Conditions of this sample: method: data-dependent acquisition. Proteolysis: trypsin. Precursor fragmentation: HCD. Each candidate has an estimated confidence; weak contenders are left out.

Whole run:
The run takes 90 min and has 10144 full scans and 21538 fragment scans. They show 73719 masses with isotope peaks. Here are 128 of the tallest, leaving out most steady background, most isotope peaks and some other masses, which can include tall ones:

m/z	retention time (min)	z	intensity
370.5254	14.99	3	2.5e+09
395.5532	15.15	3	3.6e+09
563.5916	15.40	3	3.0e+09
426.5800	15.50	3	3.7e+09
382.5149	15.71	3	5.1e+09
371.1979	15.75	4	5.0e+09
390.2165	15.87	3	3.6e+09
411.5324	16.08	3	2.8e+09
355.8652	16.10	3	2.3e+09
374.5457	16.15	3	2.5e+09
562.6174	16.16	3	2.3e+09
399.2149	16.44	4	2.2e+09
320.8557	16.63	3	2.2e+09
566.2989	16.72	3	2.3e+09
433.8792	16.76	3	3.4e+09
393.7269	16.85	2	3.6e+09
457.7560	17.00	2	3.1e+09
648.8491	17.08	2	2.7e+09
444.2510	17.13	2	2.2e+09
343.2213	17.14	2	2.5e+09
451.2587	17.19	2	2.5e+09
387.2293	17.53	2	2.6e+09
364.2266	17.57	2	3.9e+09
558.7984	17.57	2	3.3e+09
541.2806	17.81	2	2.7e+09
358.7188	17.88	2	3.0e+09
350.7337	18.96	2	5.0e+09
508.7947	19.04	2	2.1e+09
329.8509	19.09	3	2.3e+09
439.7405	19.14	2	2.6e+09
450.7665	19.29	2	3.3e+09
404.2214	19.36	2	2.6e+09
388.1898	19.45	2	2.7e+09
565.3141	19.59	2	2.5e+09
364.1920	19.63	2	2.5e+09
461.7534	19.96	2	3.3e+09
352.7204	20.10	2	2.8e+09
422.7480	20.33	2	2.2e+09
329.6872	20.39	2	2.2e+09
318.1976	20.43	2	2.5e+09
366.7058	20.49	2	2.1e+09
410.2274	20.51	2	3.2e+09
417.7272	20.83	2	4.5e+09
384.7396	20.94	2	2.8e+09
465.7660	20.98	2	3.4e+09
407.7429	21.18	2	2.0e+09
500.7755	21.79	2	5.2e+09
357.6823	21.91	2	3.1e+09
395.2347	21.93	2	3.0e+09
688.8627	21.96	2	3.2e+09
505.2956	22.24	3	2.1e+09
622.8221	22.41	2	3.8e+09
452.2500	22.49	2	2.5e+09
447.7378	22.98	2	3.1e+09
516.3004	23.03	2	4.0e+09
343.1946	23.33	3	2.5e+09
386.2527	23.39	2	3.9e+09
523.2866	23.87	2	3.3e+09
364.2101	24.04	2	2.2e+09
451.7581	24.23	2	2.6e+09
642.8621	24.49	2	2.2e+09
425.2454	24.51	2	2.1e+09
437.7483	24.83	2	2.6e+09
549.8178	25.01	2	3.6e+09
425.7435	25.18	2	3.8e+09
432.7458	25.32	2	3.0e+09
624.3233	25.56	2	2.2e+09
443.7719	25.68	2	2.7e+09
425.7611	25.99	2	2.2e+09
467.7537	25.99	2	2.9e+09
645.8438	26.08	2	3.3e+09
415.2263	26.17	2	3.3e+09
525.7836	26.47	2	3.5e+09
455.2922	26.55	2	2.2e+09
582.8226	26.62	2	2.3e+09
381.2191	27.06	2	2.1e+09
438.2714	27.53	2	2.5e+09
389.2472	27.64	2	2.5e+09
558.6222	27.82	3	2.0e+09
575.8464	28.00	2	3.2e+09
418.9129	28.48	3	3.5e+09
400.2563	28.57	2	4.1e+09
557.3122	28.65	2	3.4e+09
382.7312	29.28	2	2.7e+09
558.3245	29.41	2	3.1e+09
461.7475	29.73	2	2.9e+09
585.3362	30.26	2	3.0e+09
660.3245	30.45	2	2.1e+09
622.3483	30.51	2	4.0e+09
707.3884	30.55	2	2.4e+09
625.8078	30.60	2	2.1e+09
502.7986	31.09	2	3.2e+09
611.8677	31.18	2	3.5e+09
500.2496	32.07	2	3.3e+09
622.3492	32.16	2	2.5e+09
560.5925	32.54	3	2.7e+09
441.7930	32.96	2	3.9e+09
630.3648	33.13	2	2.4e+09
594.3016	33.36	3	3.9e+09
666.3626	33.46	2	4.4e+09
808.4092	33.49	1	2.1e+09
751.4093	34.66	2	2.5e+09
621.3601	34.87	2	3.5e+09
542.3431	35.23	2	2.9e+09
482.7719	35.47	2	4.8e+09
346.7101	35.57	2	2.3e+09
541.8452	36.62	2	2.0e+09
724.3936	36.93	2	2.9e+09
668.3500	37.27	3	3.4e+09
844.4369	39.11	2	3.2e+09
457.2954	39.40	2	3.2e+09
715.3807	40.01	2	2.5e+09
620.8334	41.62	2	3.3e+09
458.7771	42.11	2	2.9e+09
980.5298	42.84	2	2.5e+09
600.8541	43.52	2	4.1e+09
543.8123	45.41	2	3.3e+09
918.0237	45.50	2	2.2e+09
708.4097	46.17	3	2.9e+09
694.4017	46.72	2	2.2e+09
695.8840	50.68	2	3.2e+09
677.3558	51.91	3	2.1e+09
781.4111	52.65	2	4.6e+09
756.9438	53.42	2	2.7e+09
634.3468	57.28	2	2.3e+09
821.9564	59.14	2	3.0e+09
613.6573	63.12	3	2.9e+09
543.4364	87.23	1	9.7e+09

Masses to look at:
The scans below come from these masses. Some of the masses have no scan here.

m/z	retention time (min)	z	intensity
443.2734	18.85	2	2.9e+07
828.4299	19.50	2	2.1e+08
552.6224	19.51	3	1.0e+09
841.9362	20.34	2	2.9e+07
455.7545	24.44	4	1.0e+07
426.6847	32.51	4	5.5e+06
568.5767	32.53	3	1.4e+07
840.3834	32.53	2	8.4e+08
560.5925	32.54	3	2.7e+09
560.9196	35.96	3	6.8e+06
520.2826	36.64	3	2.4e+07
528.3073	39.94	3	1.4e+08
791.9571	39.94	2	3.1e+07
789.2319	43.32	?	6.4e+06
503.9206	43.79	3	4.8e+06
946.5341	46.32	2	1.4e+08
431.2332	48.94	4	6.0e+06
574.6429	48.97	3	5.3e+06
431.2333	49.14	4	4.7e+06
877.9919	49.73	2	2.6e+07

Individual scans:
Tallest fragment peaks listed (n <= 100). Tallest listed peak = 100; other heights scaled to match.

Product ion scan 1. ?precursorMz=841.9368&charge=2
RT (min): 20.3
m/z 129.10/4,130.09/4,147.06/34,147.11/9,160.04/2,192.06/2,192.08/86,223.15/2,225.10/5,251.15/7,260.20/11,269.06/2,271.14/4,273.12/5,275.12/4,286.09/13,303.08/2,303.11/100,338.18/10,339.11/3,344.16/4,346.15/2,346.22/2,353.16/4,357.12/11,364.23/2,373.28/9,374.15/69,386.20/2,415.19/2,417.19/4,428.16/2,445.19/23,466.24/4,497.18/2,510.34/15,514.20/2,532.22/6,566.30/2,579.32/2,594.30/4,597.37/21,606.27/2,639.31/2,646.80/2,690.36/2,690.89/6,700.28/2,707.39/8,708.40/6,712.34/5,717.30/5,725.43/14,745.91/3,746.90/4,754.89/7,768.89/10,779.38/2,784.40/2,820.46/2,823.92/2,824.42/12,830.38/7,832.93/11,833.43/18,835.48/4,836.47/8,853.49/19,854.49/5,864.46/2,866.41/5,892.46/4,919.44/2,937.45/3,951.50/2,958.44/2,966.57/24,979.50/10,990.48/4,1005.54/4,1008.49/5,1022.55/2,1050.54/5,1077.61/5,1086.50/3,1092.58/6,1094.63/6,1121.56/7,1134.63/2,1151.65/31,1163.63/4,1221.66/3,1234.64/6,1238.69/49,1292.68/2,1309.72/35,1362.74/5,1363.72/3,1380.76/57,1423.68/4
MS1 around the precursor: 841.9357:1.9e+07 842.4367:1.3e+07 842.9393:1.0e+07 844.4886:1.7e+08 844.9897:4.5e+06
Peak labels: -
Sequence: no peptide assigned

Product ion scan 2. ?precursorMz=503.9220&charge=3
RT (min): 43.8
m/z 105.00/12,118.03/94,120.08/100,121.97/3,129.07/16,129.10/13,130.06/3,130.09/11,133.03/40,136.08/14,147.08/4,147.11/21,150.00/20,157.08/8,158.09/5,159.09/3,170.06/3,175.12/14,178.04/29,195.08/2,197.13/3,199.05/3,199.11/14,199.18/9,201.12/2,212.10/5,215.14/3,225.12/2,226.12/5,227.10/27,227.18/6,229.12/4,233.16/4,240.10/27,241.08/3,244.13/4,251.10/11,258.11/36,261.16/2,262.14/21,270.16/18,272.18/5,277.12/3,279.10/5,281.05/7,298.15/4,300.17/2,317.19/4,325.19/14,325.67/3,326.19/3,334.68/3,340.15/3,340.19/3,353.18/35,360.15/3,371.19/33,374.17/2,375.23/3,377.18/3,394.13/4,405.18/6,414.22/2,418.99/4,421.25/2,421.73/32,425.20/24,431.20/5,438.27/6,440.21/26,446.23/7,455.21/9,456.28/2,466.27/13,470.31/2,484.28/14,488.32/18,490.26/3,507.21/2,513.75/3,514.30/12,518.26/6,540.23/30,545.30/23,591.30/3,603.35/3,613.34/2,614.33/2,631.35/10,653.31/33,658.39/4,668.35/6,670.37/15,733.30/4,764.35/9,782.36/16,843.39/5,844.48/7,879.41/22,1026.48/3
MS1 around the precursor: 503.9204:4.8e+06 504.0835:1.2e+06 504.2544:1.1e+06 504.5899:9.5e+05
Peak labels:
y1	147.11
y2	262.14
y3	425.20
y4	540.23
y5	653.31
y6	782.36
y7	879.41
y7^2+	440.21
y8	1026.48
y8^2+	513.75
b2	258.11
b3	371.19
b4	484.28
b5	631.35
y1-H2O	129.10
y1-NH3	130.09
y2-H2O	244.13
y6-H2O	764.35
y7-H2O^2+	431.20
b2-H2O	240.10
b2-NH3	241.08
b3-H2O	353.18
b4-H2O	466.27
b5-H2O	613.34
a4	456.28
a5	603.35
internal PE-CO	199.11
internal II-CO	199.18
internal ID-CO	201.12
internal PE	227.10
internal II	227.18
internal ID	229.12
internal IF-CO	233.16
internal DY-CO	251.10
internal IF	261.16
internal DY	279.10
internal PEI	340.19
internal FPE	374.17
internal DYD	394.13
internal PEID	455.21
internal IDYD	507.21
internal PEIDYD	733.30
F immonium	120.08
Y immonium	136.08
Sequence: EQIIFPEIDYDK (0.99)

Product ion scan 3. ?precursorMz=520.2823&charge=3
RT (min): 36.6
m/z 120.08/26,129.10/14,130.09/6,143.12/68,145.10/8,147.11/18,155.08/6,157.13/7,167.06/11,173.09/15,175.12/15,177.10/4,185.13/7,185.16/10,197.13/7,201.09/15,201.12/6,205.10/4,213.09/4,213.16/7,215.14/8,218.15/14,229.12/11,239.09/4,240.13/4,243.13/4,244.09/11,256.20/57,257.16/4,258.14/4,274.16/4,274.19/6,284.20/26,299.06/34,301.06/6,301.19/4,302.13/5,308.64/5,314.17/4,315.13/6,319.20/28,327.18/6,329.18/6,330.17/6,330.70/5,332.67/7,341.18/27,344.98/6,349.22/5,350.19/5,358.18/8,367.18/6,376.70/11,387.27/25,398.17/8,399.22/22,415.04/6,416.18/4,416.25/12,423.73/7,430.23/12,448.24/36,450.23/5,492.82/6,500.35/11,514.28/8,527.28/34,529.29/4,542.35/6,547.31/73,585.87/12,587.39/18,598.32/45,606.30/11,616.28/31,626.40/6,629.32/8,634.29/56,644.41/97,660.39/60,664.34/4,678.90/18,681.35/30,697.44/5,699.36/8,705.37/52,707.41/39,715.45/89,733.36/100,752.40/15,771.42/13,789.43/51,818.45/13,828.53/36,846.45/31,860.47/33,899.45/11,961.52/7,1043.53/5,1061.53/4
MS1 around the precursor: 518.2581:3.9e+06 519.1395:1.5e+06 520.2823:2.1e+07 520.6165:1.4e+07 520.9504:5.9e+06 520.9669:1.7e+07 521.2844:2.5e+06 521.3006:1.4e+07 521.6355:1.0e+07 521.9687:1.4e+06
Peak labels:
y1	147.11
y2	218.15
y3	319.20
y4	448.24
y5	547.31
y5^2+	274.16
y6	660.39
y6^2+	330.70
y7	789.43
y8	860.47
y9	961.52
b2	284.20
b3	399.22
b4	527.28
b5	598.32
b6	699.36
b8	899.45
y1-H2O	129.10
y1-NH3	130.09
y2-NH3	201.12
y3-H2O	301.19
y4-H2O	430.23
y5-H2O	529.29
y7-H2O	771.42
y12-H2O^2+	629.32
b6-H2O	681.35
b7-H2O	752.40
a1	143.12
a2	256.20
precursor-H2O^3+	514.28
internal TAE	302.13
internal AEI	314.17
internal DQA	315.13
internal VET	330.17
internal DQAT	416.18
Sequence: [Carbamidomethyl]-LIDQATAEIVETAK (0.60)

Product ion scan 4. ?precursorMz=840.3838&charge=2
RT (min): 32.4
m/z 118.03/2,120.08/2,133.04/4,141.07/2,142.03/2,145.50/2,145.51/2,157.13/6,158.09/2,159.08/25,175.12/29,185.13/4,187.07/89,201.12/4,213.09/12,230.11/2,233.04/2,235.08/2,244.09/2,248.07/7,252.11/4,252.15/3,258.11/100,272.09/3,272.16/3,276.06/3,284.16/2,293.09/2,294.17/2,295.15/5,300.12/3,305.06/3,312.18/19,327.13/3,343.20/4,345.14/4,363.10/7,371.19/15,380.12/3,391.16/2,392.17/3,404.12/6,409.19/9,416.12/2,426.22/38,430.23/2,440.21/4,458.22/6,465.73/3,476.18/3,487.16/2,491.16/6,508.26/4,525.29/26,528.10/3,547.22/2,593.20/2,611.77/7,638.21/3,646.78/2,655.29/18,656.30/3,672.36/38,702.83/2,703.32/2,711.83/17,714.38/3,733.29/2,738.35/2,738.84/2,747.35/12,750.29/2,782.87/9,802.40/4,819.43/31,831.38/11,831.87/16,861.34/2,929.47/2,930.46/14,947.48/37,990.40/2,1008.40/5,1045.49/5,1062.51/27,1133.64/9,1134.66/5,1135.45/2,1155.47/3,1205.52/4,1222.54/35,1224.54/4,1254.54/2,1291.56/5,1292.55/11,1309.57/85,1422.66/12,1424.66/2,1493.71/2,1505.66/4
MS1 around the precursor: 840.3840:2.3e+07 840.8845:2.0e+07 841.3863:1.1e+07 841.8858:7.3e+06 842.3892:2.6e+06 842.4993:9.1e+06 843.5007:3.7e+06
Peak labels:
y1	175.12
y2	312.18
y3	426.22
y4	525.29
y5	672.36
y6	819.43
y7	947.48
y8	1062.51
y9	1222.54
y9^2+	611.77
y10	1309.57
y10^2+	655.29
y11	1422.66
y11^2+	711.83
y12^2+	747.35
y13^2+	782.87
b2	187.07
b3	258.11
b4	371.19
b5	458.22
b7	733.29
b8	861.34
b9	1008.40
b10	1155.47
b11	1254.54
b13	1505.66
y1-NH3	158.09
y2-H2O	294.17
y2-NH3	295.15
y3-NH3	409.19
y4-NH3	508.26
y6-NH3	802.40
y7-NH3	930.46
y7-NH3^2+	465.73
y8-NH3	1045.49
y9-NH3	1205.52
y10-H2O	1291.56
y10-NH3	1292.55
y10-NH3^2+	646.78
y11-H2O^2+	702.83
y11-NH3^2+	703.32
y12-H2O^2+	738.35
y12-NH3^2+	738.84
b5-H2O	440.21
b9-H2O	990.40
a2	159.08
a3	230.11
a4	343.20
a5	430.23
precursor-H2O^2+	831.38
precursor-NH3^2+	831.87
internal AL-CO	157.13
internal AL	185.13
internal LS	201.12
internal DQ	244.09
internal SC[Carbamidomethyl]	248.07
internal NH	252.11
internal ALS	272.16
internal C[Carbamidomethyl]D	276.06
internal SC[Carbamidomethyl]D	363.10
internal C[Carbamidomethyl]DQ	404.12
internal LSC[Carbamidomethyl]D	476.18
internal SC[Carbamidomethyl]DQ	491.16
F immonium	120.08
C(cam) immonium	133.04
Sequence: DAALSC[Carbamidomethyl]DQFFVNHR (0.99)

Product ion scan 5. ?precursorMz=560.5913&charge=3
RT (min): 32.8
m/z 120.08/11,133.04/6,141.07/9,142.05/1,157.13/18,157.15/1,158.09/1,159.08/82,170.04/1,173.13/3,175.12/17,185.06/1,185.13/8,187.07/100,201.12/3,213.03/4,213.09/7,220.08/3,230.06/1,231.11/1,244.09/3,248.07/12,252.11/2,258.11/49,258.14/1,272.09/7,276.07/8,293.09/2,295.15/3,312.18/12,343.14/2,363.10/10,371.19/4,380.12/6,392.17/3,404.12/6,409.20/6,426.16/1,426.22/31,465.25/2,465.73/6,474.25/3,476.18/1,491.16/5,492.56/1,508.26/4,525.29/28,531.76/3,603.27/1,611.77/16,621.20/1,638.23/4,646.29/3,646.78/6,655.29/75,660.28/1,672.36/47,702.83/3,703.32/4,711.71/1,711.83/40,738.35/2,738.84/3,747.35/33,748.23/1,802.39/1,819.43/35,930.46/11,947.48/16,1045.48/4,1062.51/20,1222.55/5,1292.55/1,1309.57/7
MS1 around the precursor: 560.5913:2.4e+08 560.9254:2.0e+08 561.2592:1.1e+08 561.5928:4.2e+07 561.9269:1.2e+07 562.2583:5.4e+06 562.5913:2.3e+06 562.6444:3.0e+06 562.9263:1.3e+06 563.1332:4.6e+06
The same neutral mass as scan 4, at another charge and at about the same time. Recurring here: that scan's y7, y8, y9, y9^2+, y10, y10^2+, y11^2+ and y12^2+.
Peak labels:
y1	175.12
y2	312.18
y3	426.22
y4	525.29
y5	672.36
y6	819.43
y7	947.48
y7^2+	474.25
y8	1062.51
y8^2+	531.76
y9	1222.55
y9^2+	611.77
y10	1309.57
y10^2+	655.29
y11^2+	711.83
y12^2+	747.35
b2	187.07
b3	258.11
b4	371.19
y1-NH3	158.09
y2-NH3	295.15
y3-NH3	409.20
y4-NH3	508.26
y6-NH3	802.39
y7-NH3	930.46
y7-NH3^2+	465.73
y8-NH3	1045.48
y10-NH3	1292.55
y10-H2O^2+	646.29
y10-NH3^2+	646.78
y11-H2O^2+	702.83
y11-NH3^2+	703.32
y12-NH3^2+	738.84
a2	159.08
internal AL-CO	157.13
internal LS-CO	173.13
internal AL	185.13
internal LS	201.12
internal SC[Carbamidomethyl]-CO	220.08
internal SC[Carbamidomethyl]-H2O	230.06
internal DQ	244.09
internal SC[Carbamidomethyl]	248.07
internal NH	252.11
internal C[Carbamidomethyl]D	276.07
internal SC[Carbamidomethyl]D	363.10
internal C[Carbamidomethyl]DQ	404.12
internal LSC[Carbamidomethyl]D	476.18
internal SC[Carbamidomethyl]DQ	491.16
F immonium	120.08
C(cam) immonium	133.04
Sequence: DAALSC[Carbamidomethyl]DQFFVNHR (0.99)

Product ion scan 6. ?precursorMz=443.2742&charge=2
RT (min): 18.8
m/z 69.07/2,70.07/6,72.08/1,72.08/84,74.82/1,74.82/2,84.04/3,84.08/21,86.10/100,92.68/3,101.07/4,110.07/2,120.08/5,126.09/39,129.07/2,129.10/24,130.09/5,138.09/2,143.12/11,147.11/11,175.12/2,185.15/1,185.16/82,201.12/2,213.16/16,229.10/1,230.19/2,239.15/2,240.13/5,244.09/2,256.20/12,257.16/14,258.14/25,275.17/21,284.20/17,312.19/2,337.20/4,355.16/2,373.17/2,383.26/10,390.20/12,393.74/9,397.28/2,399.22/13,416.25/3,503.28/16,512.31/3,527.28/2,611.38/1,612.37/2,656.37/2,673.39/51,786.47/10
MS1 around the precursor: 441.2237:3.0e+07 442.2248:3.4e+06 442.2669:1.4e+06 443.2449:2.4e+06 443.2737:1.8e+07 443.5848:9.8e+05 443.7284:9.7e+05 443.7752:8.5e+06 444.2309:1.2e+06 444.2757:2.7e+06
Peak labels:
y1	147.11
y2	275.17
y3	390.20
y4	503.28
y5	673.39
y5^2+	337.20
y6	786.47
y6^2+	393.74
b2	213.16
b3	383.26
b5	611.38
y1-H2O	129.10
y1-NH3	130.09
y2-H2O	257.16
y2-NH3	258.14
y3-NH3	373.17
y5-NH3	656.37
a2	185.16
internal DQ	244.09
internal IK[Acetyl]-CO	256.20
internal IK[Acetyl]	284.20
internal IK[Acetyl]L	397.28
internal K[Acetyl]LD	399.22
internal IK[Acetyl]LD	512.31
internal K[Acetyl]LDQ	527.28
V immonium	72.08
Q-NH3 immonium	84.04
K-NH3 immonium	84.08
L/I immonium	86.10
Q immonium	101.07
K(ac)-NH3 immonium	126.09
K(ac) immonium	143.12
Sequence: VIK[Acetyl]LDQK (0.90)

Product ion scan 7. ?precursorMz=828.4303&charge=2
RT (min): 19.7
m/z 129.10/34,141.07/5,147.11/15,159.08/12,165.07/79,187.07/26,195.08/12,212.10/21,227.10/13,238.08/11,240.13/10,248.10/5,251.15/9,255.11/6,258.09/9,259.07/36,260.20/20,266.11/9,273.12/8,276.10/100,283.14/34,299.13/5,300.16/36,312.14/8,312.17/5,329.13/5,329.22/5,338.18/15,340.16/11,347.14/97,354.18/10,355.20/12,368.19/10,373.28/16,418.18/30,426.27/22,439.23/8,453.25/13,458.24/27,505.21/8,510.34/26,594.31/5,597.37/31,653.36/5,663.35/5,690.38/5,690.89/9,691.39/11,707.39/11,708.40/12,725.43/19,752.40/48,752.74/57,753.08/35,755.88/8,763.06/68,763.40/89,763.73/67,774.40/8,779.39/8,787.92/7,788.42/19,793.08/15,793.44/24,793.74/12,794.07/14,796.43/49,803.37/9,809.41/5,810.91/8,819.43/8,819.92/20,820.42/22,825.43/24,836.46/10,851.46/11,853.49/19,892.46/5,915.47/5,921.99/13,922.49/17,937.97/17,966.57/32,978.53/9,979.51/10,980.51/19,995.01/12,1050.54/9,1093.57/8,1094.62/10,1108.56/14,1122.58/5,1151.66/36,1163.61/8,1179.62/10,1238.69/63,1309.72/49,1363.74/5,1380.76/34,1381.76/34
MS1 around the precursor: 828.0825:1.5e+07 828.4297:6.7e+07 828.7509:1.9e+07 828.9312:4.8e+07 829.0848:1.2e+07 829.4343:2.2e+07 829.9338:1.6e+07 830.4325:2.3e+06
Peak labels:
y1	147.11
y2	260.20
y3	373.28
y4	510.34
y5	597.37
y6	725.43
y7	853.49
y8	966.57
y9	1094.62
y10	1151.66
y11	1238.69
y12	1309.72
y13	1380.76
y13^2+	690.89
b2	276.10
b3	347.14
b4	418.18
b5	505.21
b8	803.37
y1-H2O	129.10
y6-NH3	708.40
y7-NH3	836.46
y13-NH3	1363.74
b2-CH4SO	212.10
b2-H2O	258.09
b2-NH3	259.07
b3-CH4SO	283.14
b3-H2O	329.13
b4-CH4SO	354.18
a2	248.10
precursor-CH4SO^2+	796.43
precursor-H2O^2+	819.43
precursor-NH3^2+	819.92
internal SGQ-H2O	255.11
internal SGQ	273.12
internal SHL	338.18
y13^2+ M+1	691.39
precursor-NH3^2+ M+1	820.42
y13 M+1	1381.76
Sequence: M[Oxidation]QAASGQLQQSHLLK (0.99)

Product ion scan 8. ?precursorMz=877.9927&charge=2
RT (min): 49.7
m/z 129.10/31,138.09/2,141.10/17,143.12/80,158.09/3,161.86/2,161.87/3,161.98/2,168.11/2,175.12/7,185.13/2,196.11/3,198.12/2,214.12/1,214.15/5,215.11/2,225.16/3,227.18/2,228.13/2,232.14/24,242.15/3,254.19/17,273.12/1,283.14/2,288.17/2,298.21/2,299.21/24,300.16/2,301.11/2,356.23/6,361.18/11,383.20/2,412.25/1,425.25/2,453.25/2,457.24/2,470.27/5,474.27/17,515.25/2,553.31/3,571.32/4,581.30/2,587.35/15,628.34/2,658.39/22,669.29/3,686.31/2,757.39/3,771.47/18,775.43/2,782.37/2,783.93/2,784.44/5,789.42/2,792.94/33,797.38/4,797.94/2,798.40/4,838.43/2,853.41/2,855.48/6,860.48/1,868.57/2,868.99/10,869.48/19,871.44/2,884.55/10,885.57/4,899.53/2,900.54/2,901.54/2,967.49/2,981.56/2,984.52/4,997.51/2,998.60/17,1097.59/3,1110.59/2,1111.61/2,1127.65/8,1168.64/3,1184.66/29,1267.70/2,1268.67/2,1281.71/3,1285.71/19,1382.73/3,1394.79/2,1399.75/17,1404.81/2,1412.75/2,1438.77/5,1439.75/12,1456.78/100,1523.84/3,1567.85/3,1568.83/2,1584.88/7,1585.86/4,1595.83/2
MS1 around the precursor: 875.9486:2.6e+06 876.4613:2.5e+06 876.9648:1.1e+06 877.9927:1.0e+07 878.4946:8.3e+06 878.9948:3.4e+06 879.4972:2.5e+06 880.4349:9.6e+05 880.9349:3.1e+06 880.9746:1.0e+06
Peak labels:
y1	175.12
y2	232.14
y3	361.18
y4	474.27
y5	587.35
y6	658.39
y7	771.47
y8	884.55
y9	998.60
y10	1127.65
y11	1184.66
y12	1285.71
y13	1399.75
y14	1456.78
y15	1584.88
y15^2+	792.94
b2	299.21
b3	356.23
b4	470.27
b5	571.32
b6	628.34
b7	757.39
b9	984.52
b10	1097.59
b11	1168.64
b12	1281.71
b13	1394.79
b14	1523.84
y1-NH3	158.09
y2-NH3	215.11
y4-NH3	457.24
y12-H2O	1267.70
y12-NH3	1268.67
y13-NH3	1382.73
y14-H2O	1438.77
y14-NH3	1439.75
y15-NH3	1567.85
y15-H2O^2+	783.93
y15-NH3^2+	784.44
b4-NH3	453.25
b5-H2O	553.31
b8-H2O	853.41
b9-NH3	967.49
a1	143.12
precursor-H2O^2+	868.99
precursor-NH3^2+	869.48
internal LA	185.13
internal LL	227.18
internal NL	228.13
internal GNT	273.12
internal LLA	298.21
internal KGN	300.16
internal GEN	301.11
internal NLLA	412.25
Sequence: [Carbamidomethyl]-LKGNTGENLLALLEGR (0.70)

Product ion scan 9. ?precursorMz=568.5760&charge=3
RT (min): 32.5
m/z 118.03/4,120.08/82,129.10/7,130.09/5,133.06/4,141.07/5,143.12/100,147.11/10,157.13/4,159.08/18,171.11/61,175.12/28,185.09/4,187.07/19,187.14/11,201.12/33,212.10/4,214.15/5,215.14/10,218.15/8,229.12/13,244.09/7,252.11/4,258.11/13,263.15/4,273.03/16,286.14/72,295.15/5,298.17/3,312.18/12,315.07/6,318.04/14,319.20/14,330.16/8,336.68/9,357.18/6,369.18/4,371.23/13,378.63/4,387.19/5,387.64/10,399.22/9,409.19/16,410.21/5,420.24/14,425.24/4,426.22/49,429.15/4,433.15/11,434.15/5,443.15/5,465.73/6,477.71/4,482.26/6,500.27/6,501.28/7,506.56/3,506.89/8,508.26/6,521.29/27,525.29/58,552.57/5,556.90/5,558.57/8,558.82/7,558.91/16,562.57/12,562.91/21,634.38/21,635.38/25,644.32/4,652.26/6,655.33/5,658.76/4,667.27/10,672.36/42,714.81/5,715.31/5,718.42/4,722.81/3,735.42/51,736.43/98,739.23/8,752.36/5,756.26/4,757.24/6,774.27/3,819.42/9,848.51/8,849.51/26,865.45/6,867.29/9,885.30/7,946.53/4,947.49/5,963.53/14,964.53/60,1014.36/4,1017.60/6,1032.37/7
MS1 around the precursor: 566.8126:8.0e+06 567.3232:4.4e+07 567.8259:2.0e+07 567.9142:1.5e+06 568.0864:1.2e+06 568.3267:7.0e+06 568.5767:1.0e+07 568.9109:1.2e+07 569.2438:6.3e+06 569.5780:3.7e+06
Relative to scan 4, the neutral mass is about 23.95 Da heavier. Shared peaks include scan 4's b2, b3, y1, y3, y4, y5, y6 and y7. Moved by the same mass, divided by the ion's charge: that scan's b7 to 757.24, b8 to 885.30, b9 to 1032.37, y10^2+ to 667.27.
Peak labels:
y1	175.12
y3	426.22
y4	525.29
y4^2+	263.15
y5	672.36
y5^2+	336.68
y6	819.42
y7	947.49
y10^2+	667.27
y12^3+	506.56
b2	187.07
b3	258.11
b7	757.24
b8	885.30
b9	1032.37
y2-NH3	295.15
y3-NH3	409.19
y4-NH3	508.26
y5-NH3	655.33
y7-NH3^2+	465.73
y10-NH3^2+	658.76
y11-H2O^2+	714.81
b7-H2O	739.23
b8-H2O	867.29
b9-H2O	1014.36
a2	159.08
precursor-H2O^3+	562.57
F immonium	120.08
precursor-H2O^3+ M+1	562.91
y11-H2O^2+ M+1	715.31
Sequence: DAALSC[Carbamidomethyl]DQFFVNHR and an aluminium ion in place of three protons (+23.958 Da), position not fixed by the fragments (0.90)

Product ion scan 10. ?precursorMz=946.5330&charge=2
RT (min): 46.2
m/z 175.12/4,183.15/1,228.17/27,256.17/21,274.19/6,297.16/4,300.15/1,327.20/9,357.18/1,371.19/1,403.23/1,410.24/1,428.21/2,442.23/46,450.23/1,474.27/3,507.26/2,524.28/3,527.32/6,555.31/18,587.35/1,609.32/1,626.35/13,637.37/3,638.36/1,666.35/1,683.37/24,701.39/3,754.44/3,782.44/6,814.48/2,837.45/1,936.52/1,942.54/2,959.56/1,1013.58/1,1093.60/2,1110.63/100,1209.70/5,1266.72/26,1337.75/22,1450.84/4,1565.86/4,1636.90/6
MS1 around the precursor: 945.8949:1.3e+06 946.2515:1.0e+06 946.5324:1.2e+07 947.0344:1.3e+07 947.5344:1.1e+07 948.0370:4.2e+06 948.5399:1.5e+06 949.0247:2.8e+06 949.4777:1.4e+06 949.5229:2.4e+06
Peak labels:
y1	175.12
y2	274.19
y3	403.23
y4	474.27
y5	587.35
y6	701.39
y7	814.48
y8	942.54
y9	1013.58
y10	1110.63
y11	1209.70
y12	1266.72
y13	1337.75
y14	1450.84
y15	1565.86
y16	1636.90
b2	256.17
b3	327.20
b4	442.23
b5	555.31
b6	626.35
b7	683.37
b8	782.44
y10-NH3	1093.60
a2	228.17
a8	754.44
internal PAQ	297.16
internal ADI	300.15
internal DIAG	357.18
internal ADIA	371.19
internal PAQI	410.24
internal NIAE	428.21
internal PAQIN	524.28
internal PAQINI	637.37
Sequence: [Carbamidomethyl]-VVADIAGVPAQINIAEVR (0.75)

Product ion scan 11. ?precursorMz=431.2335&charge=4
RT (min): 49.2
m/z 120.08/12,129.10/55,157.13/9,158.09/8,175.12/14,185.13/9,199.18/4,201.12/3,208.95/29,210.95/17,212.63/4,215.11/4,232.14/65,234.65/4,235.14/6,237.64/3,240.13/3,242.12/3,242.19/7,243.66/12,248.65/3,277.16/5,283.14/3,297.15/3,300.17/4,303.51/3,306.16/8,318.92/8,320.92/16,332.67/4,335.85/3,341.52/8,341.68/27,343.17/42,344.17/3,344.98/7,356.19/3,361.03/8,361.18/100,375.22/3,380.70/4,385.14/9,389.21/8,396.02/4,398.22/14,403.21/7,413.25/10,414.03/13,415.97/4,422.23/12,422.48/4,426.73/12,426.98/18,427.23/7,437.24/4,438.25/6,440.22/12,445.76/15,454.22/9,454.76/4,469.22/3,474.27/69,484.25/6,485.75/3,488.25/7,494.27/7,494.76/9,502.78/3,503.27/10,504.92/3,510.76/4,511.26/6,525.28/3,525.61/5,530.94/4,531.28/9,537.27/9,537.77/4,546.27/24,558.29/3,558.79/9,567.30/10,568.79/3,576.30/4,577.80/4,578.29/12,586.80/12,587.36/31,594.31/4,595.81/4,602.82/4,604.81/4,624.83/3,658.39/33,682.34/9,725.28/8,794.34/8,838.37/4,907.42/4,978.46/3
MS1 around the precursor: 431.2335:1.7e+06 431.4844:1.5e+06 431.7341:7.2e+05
Peak labels: -
Sequence: unassigned

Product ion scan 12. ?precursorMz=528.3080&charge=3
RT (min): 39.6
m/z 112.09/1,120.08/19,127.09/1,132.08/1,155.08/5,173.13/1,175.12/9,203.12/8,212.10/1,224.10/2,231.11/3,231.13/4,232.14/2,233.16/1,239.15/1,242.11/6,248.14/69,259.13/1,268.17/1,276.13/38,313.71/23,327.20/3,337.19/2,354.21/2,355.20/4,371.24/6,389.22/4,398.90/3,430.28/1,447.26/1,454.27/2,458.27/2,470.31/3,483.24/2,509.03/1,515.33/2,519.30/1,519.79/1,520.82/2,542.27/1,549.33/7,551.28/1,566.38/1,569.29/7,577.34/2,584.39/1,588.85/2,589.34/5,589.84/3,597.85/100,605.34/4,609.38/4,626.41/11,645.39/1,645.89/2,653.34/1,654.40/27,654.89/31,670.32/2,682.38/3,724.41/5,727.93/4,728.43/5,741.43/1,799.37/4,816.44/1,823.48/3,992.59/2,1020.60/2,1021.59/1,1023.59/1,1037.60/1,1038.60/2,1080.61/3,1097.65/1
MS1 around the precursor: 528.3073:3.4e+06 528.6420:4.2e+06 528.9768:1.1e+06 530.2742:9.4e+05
Peak labels:
y1	175.12
y3	371.24
y5	626.41
y5^2+	313.71
y9^2+	520.82
y10	1097.65
y10^2+	549.33
y11^2+	597.85
y11^3+	398.90
y12^2+	654.40
y13^2+	727.93
b2	276.13
b3	389.22
y3-NH3	354.21
y5-NH3	609.38
y6-NH3	724.41
y7-NH3	823.48
y9-NH3	1023.59
y10-NH3	1080.61
y11-NH3^2+	589.34
y12-H2O^2+	645.39
a2	248.14
internal PG-CO	127.09
internal PG	155.08
internal PGS-H2O	224.10
internal PGS	242.11
internal LPG	268.17
internal LPGS	355.20
internal PGSLV	454.27
internal PGSLVD	569.29
R-NH3 immonium	112.09
F immonium	120.08
y12^2+ M+1	654.89
y13^2+ M+1	728.43
Sequence: [Carbamidomethyl]-AFLPGSLVDVRPVR (0.85)

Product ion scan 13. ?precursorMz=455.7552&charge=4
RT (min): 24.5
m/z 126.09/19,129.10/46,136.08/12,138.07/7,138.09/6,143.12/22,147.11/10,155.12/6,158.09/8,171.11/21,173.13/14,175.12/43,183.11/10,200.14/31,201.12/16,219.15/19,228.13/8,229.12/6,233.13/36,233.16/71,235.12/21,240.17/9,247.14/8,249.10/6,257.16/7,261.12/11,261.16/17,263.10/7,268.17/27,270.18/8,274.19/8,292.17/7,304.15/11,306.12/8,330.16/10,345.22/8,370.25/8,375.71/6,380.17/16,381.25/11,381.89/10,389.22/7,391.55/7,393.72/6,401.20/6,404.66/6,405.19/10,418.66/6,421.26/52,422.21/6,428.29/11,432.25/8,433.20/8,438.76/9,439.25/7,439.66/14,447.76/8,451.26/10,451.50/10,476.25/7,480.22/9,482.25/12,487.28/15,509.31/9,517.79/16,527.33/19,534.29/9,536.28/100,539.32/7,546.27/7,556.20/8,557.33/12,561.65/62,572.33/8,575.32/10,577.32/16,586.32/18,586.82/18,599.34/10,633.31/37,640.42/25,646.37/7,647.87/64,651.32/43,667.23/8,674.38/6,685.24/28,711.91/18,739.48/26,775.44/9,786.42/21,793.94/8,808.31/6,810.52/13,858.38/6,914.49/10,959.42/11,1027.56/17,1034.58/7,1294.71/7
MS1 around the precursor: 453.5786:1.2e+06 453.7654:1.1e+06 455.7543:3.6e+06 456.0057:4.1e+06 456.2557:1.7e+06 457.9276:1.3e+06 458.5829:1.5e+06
Peak labels:
y1	175.12
y2	274.19
y3	421.26
y4	536.28
y6	786.42
y6^2+	393.72
y7	914.49
y8	1027.56
y9^2+	599.34
y10^2+	647.87
y10^3+	432.25
y11^2+	711.91
y13^3+	561.65
b2	235.12
b8	1034.58
b8^2+	517.79
b9^2+	586.32
y1-NH3	158.09
y2-NH3	257.16
b3-H2O	380.17
b9-H2O^2+	577.32
precursor-H2O^4+	451.26
precursor-NH3^4+	451.50
internal PK[Acetyl]L	381.25
internal PYK	389.22
internal PK[Acetyl]LQ	509.31
internal PK[Acetyl]LQH	646.37
K(ac)-NH3 immonium	126.09
Y immonium	136.08
K(ac) immonium	143.12
b9^2+ M+1	586.82
Sequence: HPYKPK[Acetyl]LQHIDFVR (0.90)

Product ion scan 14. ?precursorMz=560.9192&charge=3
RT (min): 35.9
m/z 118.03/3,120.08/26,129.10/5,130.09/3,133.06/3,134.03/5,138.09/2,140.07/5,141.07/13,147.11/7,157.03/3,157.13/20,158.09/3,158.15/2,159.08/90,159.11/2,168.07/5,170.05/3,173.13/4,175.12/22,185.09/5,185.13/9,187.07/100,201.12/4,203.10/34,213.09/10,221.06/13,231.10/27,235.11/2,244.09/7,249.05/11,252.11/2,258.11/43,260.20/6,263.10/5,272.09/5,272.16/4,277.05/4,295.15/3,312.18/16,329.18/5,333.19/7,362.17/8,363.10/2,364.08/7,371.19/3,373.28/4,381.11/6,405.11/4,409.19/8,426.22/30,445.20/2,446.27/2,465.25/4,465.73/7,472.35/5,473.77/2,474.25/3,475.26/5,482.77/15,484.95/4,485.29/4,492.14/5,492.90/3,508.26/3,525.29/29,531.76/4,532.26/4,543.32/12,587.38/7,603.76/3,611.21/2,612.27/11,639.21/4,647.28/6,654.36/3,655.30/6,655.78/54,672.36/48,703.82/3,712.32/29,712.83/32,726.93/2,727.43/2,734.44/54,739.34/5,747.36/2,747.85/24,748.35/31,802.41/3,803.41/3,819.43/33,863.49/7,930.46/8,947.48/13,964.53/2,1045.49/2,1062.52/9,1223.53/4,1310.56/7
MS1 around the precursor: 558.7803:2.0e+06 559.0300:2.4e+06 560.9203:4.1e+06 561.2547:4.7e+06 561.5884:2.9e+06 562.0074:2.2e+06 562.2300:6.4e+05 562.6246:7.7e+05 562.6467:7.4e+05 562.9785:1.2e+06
Peak labels:
y1	175.12
y2	312.18
y3	426.22
y4	525.29
y5	672.36
y6	819.43
y9	1223.53
y9^2+	612.27
y10	1310.56
y10^2+	655.78
y11^2+	712.32
y12^2+	747.85
b2	187.07
b3	258.11
b4	371.19
y1-NH3	158.09
y2-NH3	295.15
y3-NH3	409.19
y4-NH3	508.26
y6-NH3	802.41
y8-H2O	1045.49
y11-NH3^2+	703.82
a2	159.08
internal AL-CO	157.13
internal LS-CO	173.13
internal AL	185.13
internal LS	201.12
internal NH	252.11
internal ALS	272.16
internal SC[Carbamidomethyl]D	363.10
internal C[Carbamidomethyl]DQ[Deamidated]	405.11
internal SC[Carbamidomethyl]DQ[Deamidated]	492.14
F immonium	120.08
y11^2+ M+1	712.83
y12^2+ M+1	748.35
Sequence: DAALSC[Carbamidomethyl]DQ[Deamidated]FFVNHR (0.30)

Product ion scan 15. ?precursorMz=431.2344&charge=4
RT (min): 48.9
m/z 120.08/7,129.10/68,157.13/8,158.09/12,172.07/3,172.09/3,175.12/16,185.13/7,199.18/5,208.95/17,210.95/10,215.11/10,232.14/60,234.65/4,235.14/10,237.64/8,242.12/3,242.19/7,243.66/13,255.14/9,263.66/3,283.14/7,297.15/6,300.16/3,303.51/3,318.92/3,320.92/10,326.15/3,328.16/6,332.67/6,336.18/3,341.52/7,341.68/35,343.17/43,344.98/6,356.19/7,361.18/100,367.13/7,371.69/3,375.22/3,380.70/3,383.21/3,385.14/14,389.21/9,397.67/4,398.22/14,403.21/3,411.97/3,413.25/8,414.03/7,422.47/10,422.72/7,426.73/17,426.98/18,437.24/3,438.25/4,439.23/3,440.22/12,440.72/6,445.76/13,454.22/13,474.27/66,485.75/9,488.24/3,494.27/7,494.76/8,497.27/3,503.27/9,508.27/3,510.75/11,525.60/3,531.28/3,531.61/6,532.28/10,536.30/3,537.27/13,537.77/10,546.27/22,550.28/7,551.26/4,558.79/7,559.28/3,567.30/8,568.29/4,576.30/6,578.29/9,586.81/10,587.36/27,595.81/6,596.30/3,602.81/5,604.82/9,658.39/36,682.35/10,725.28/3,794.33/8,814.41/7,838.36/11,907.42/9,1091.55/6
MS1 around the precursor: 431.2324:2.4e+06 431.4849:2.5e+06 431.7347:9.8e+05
Peak labels: -
Sequence: none found

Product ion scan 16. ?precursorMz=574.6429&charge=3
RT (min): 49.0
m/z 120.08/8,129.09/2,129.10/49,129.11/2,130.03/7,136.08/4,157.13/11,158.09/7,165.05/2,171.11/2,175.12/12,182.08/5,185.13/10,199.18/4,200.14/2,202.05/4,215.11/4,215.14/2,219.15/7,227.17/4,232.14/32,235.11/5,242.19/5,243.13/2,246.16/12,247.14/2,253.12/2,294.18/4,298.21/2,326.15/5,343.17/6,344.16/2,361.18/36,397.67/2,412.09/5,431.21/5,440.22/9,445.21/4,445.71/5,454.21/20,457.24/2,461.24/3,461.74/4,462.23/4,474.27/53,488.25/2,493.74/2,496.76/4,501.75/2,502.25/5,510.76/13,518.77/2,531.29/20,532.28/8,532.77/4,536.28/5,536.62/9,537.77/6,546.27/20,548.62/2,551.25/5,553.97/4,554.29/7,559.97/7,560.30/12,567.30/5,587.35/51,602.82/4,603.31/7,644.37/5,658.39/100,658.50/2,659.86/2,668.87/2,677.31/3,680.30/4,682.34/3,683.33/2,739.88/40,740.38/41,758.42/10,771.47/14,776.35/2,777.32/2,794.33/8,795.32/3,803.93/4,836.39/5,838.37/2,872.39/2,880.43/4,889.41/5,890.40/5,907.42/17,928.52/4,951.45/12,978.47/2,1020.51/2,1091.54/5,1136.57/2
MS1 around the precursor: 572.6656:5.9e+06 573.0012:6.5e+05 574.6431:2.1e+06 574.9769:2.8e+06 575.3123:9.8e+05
Peak labels:
y1	175.12
y2	232.14
y3	361.18
y4	474.27
y5	587.35
y5^2+	294.18
y6	658.39
y7	771.47
b2	242.19
b8	838.37
b9	951.45
b10^2+	532.77
y1-NH3	158.09
y2-NH3	215.11
y3-H2O	343.17
y3-NH3	344.16
y4-NH3	457.24
y10-H2O^2+	567.30
b6-NH3	554.29
internal LLA	298.21
R immonium	129.11
Sequence: LKGNTGENLLALLEGR and an aluminium ion in place of three protons (+23.958 Da), position not fixed by the fragments (0.90)

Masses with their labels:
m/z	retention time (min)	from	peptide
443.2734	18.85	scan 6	VIK[Acetyl]LDQK
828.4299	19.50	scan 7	M[Oxidation]QAASGQLQQSHLLK
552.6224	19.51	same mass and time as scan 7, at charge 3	M[Oxidation]QAASGQLQQSHLLK
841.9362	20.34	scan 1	unassigned
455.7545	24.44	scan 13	HPYKPK[Acetyl]LQHIDFVR
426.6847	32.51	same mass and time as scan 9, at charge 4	DAALSC[Carbamidomethyl]DQFFVNHR + an aluminium ion in place of three protons (+23.958 Da) (site open)
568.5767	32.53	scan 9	DAALSC[Carbamidomethyl]DQFFVNHR + an aluminium ion in place of three protons (+23.958 Da) (site open)
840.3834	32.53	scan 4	DAALSC[Carbamidomethyl]DQFFVNHR
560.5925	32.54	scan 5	DAALSC[Carbamidomethyl]DQFFVNHR
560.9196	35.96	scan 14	DAALSC[Carbamidomethyl]DQ[Deamidated]FFVNHR (only a guess)
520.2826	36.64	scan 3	[Carbamidomethyl]-LIDQATAEIVETAK (uncertain)
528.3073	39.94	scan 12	[Carbamidomethyl]-AFLPGSLVDVRPVR
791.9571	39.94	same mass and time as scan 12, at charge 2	[Carbamidomethyl]-AFLPGSLVDVRPVR
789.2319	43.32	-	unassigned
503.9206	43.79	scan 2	EQIIFPEIDYDK
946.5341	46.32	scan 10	[Carbamidomethyl]-VVADIAGVPAQINIAEVR (uncertain)
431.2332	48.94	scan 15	unassigned
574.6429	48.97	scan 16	LKGNTGENLLALLEGR and an aluminium ion in place of three protons (+23.958 Da), position not fixed by the fragments
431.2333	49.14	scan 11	unassigned
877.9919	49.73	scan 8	[Carbamidomethyl]-LKGNTGENLLALLEGR (uncertain)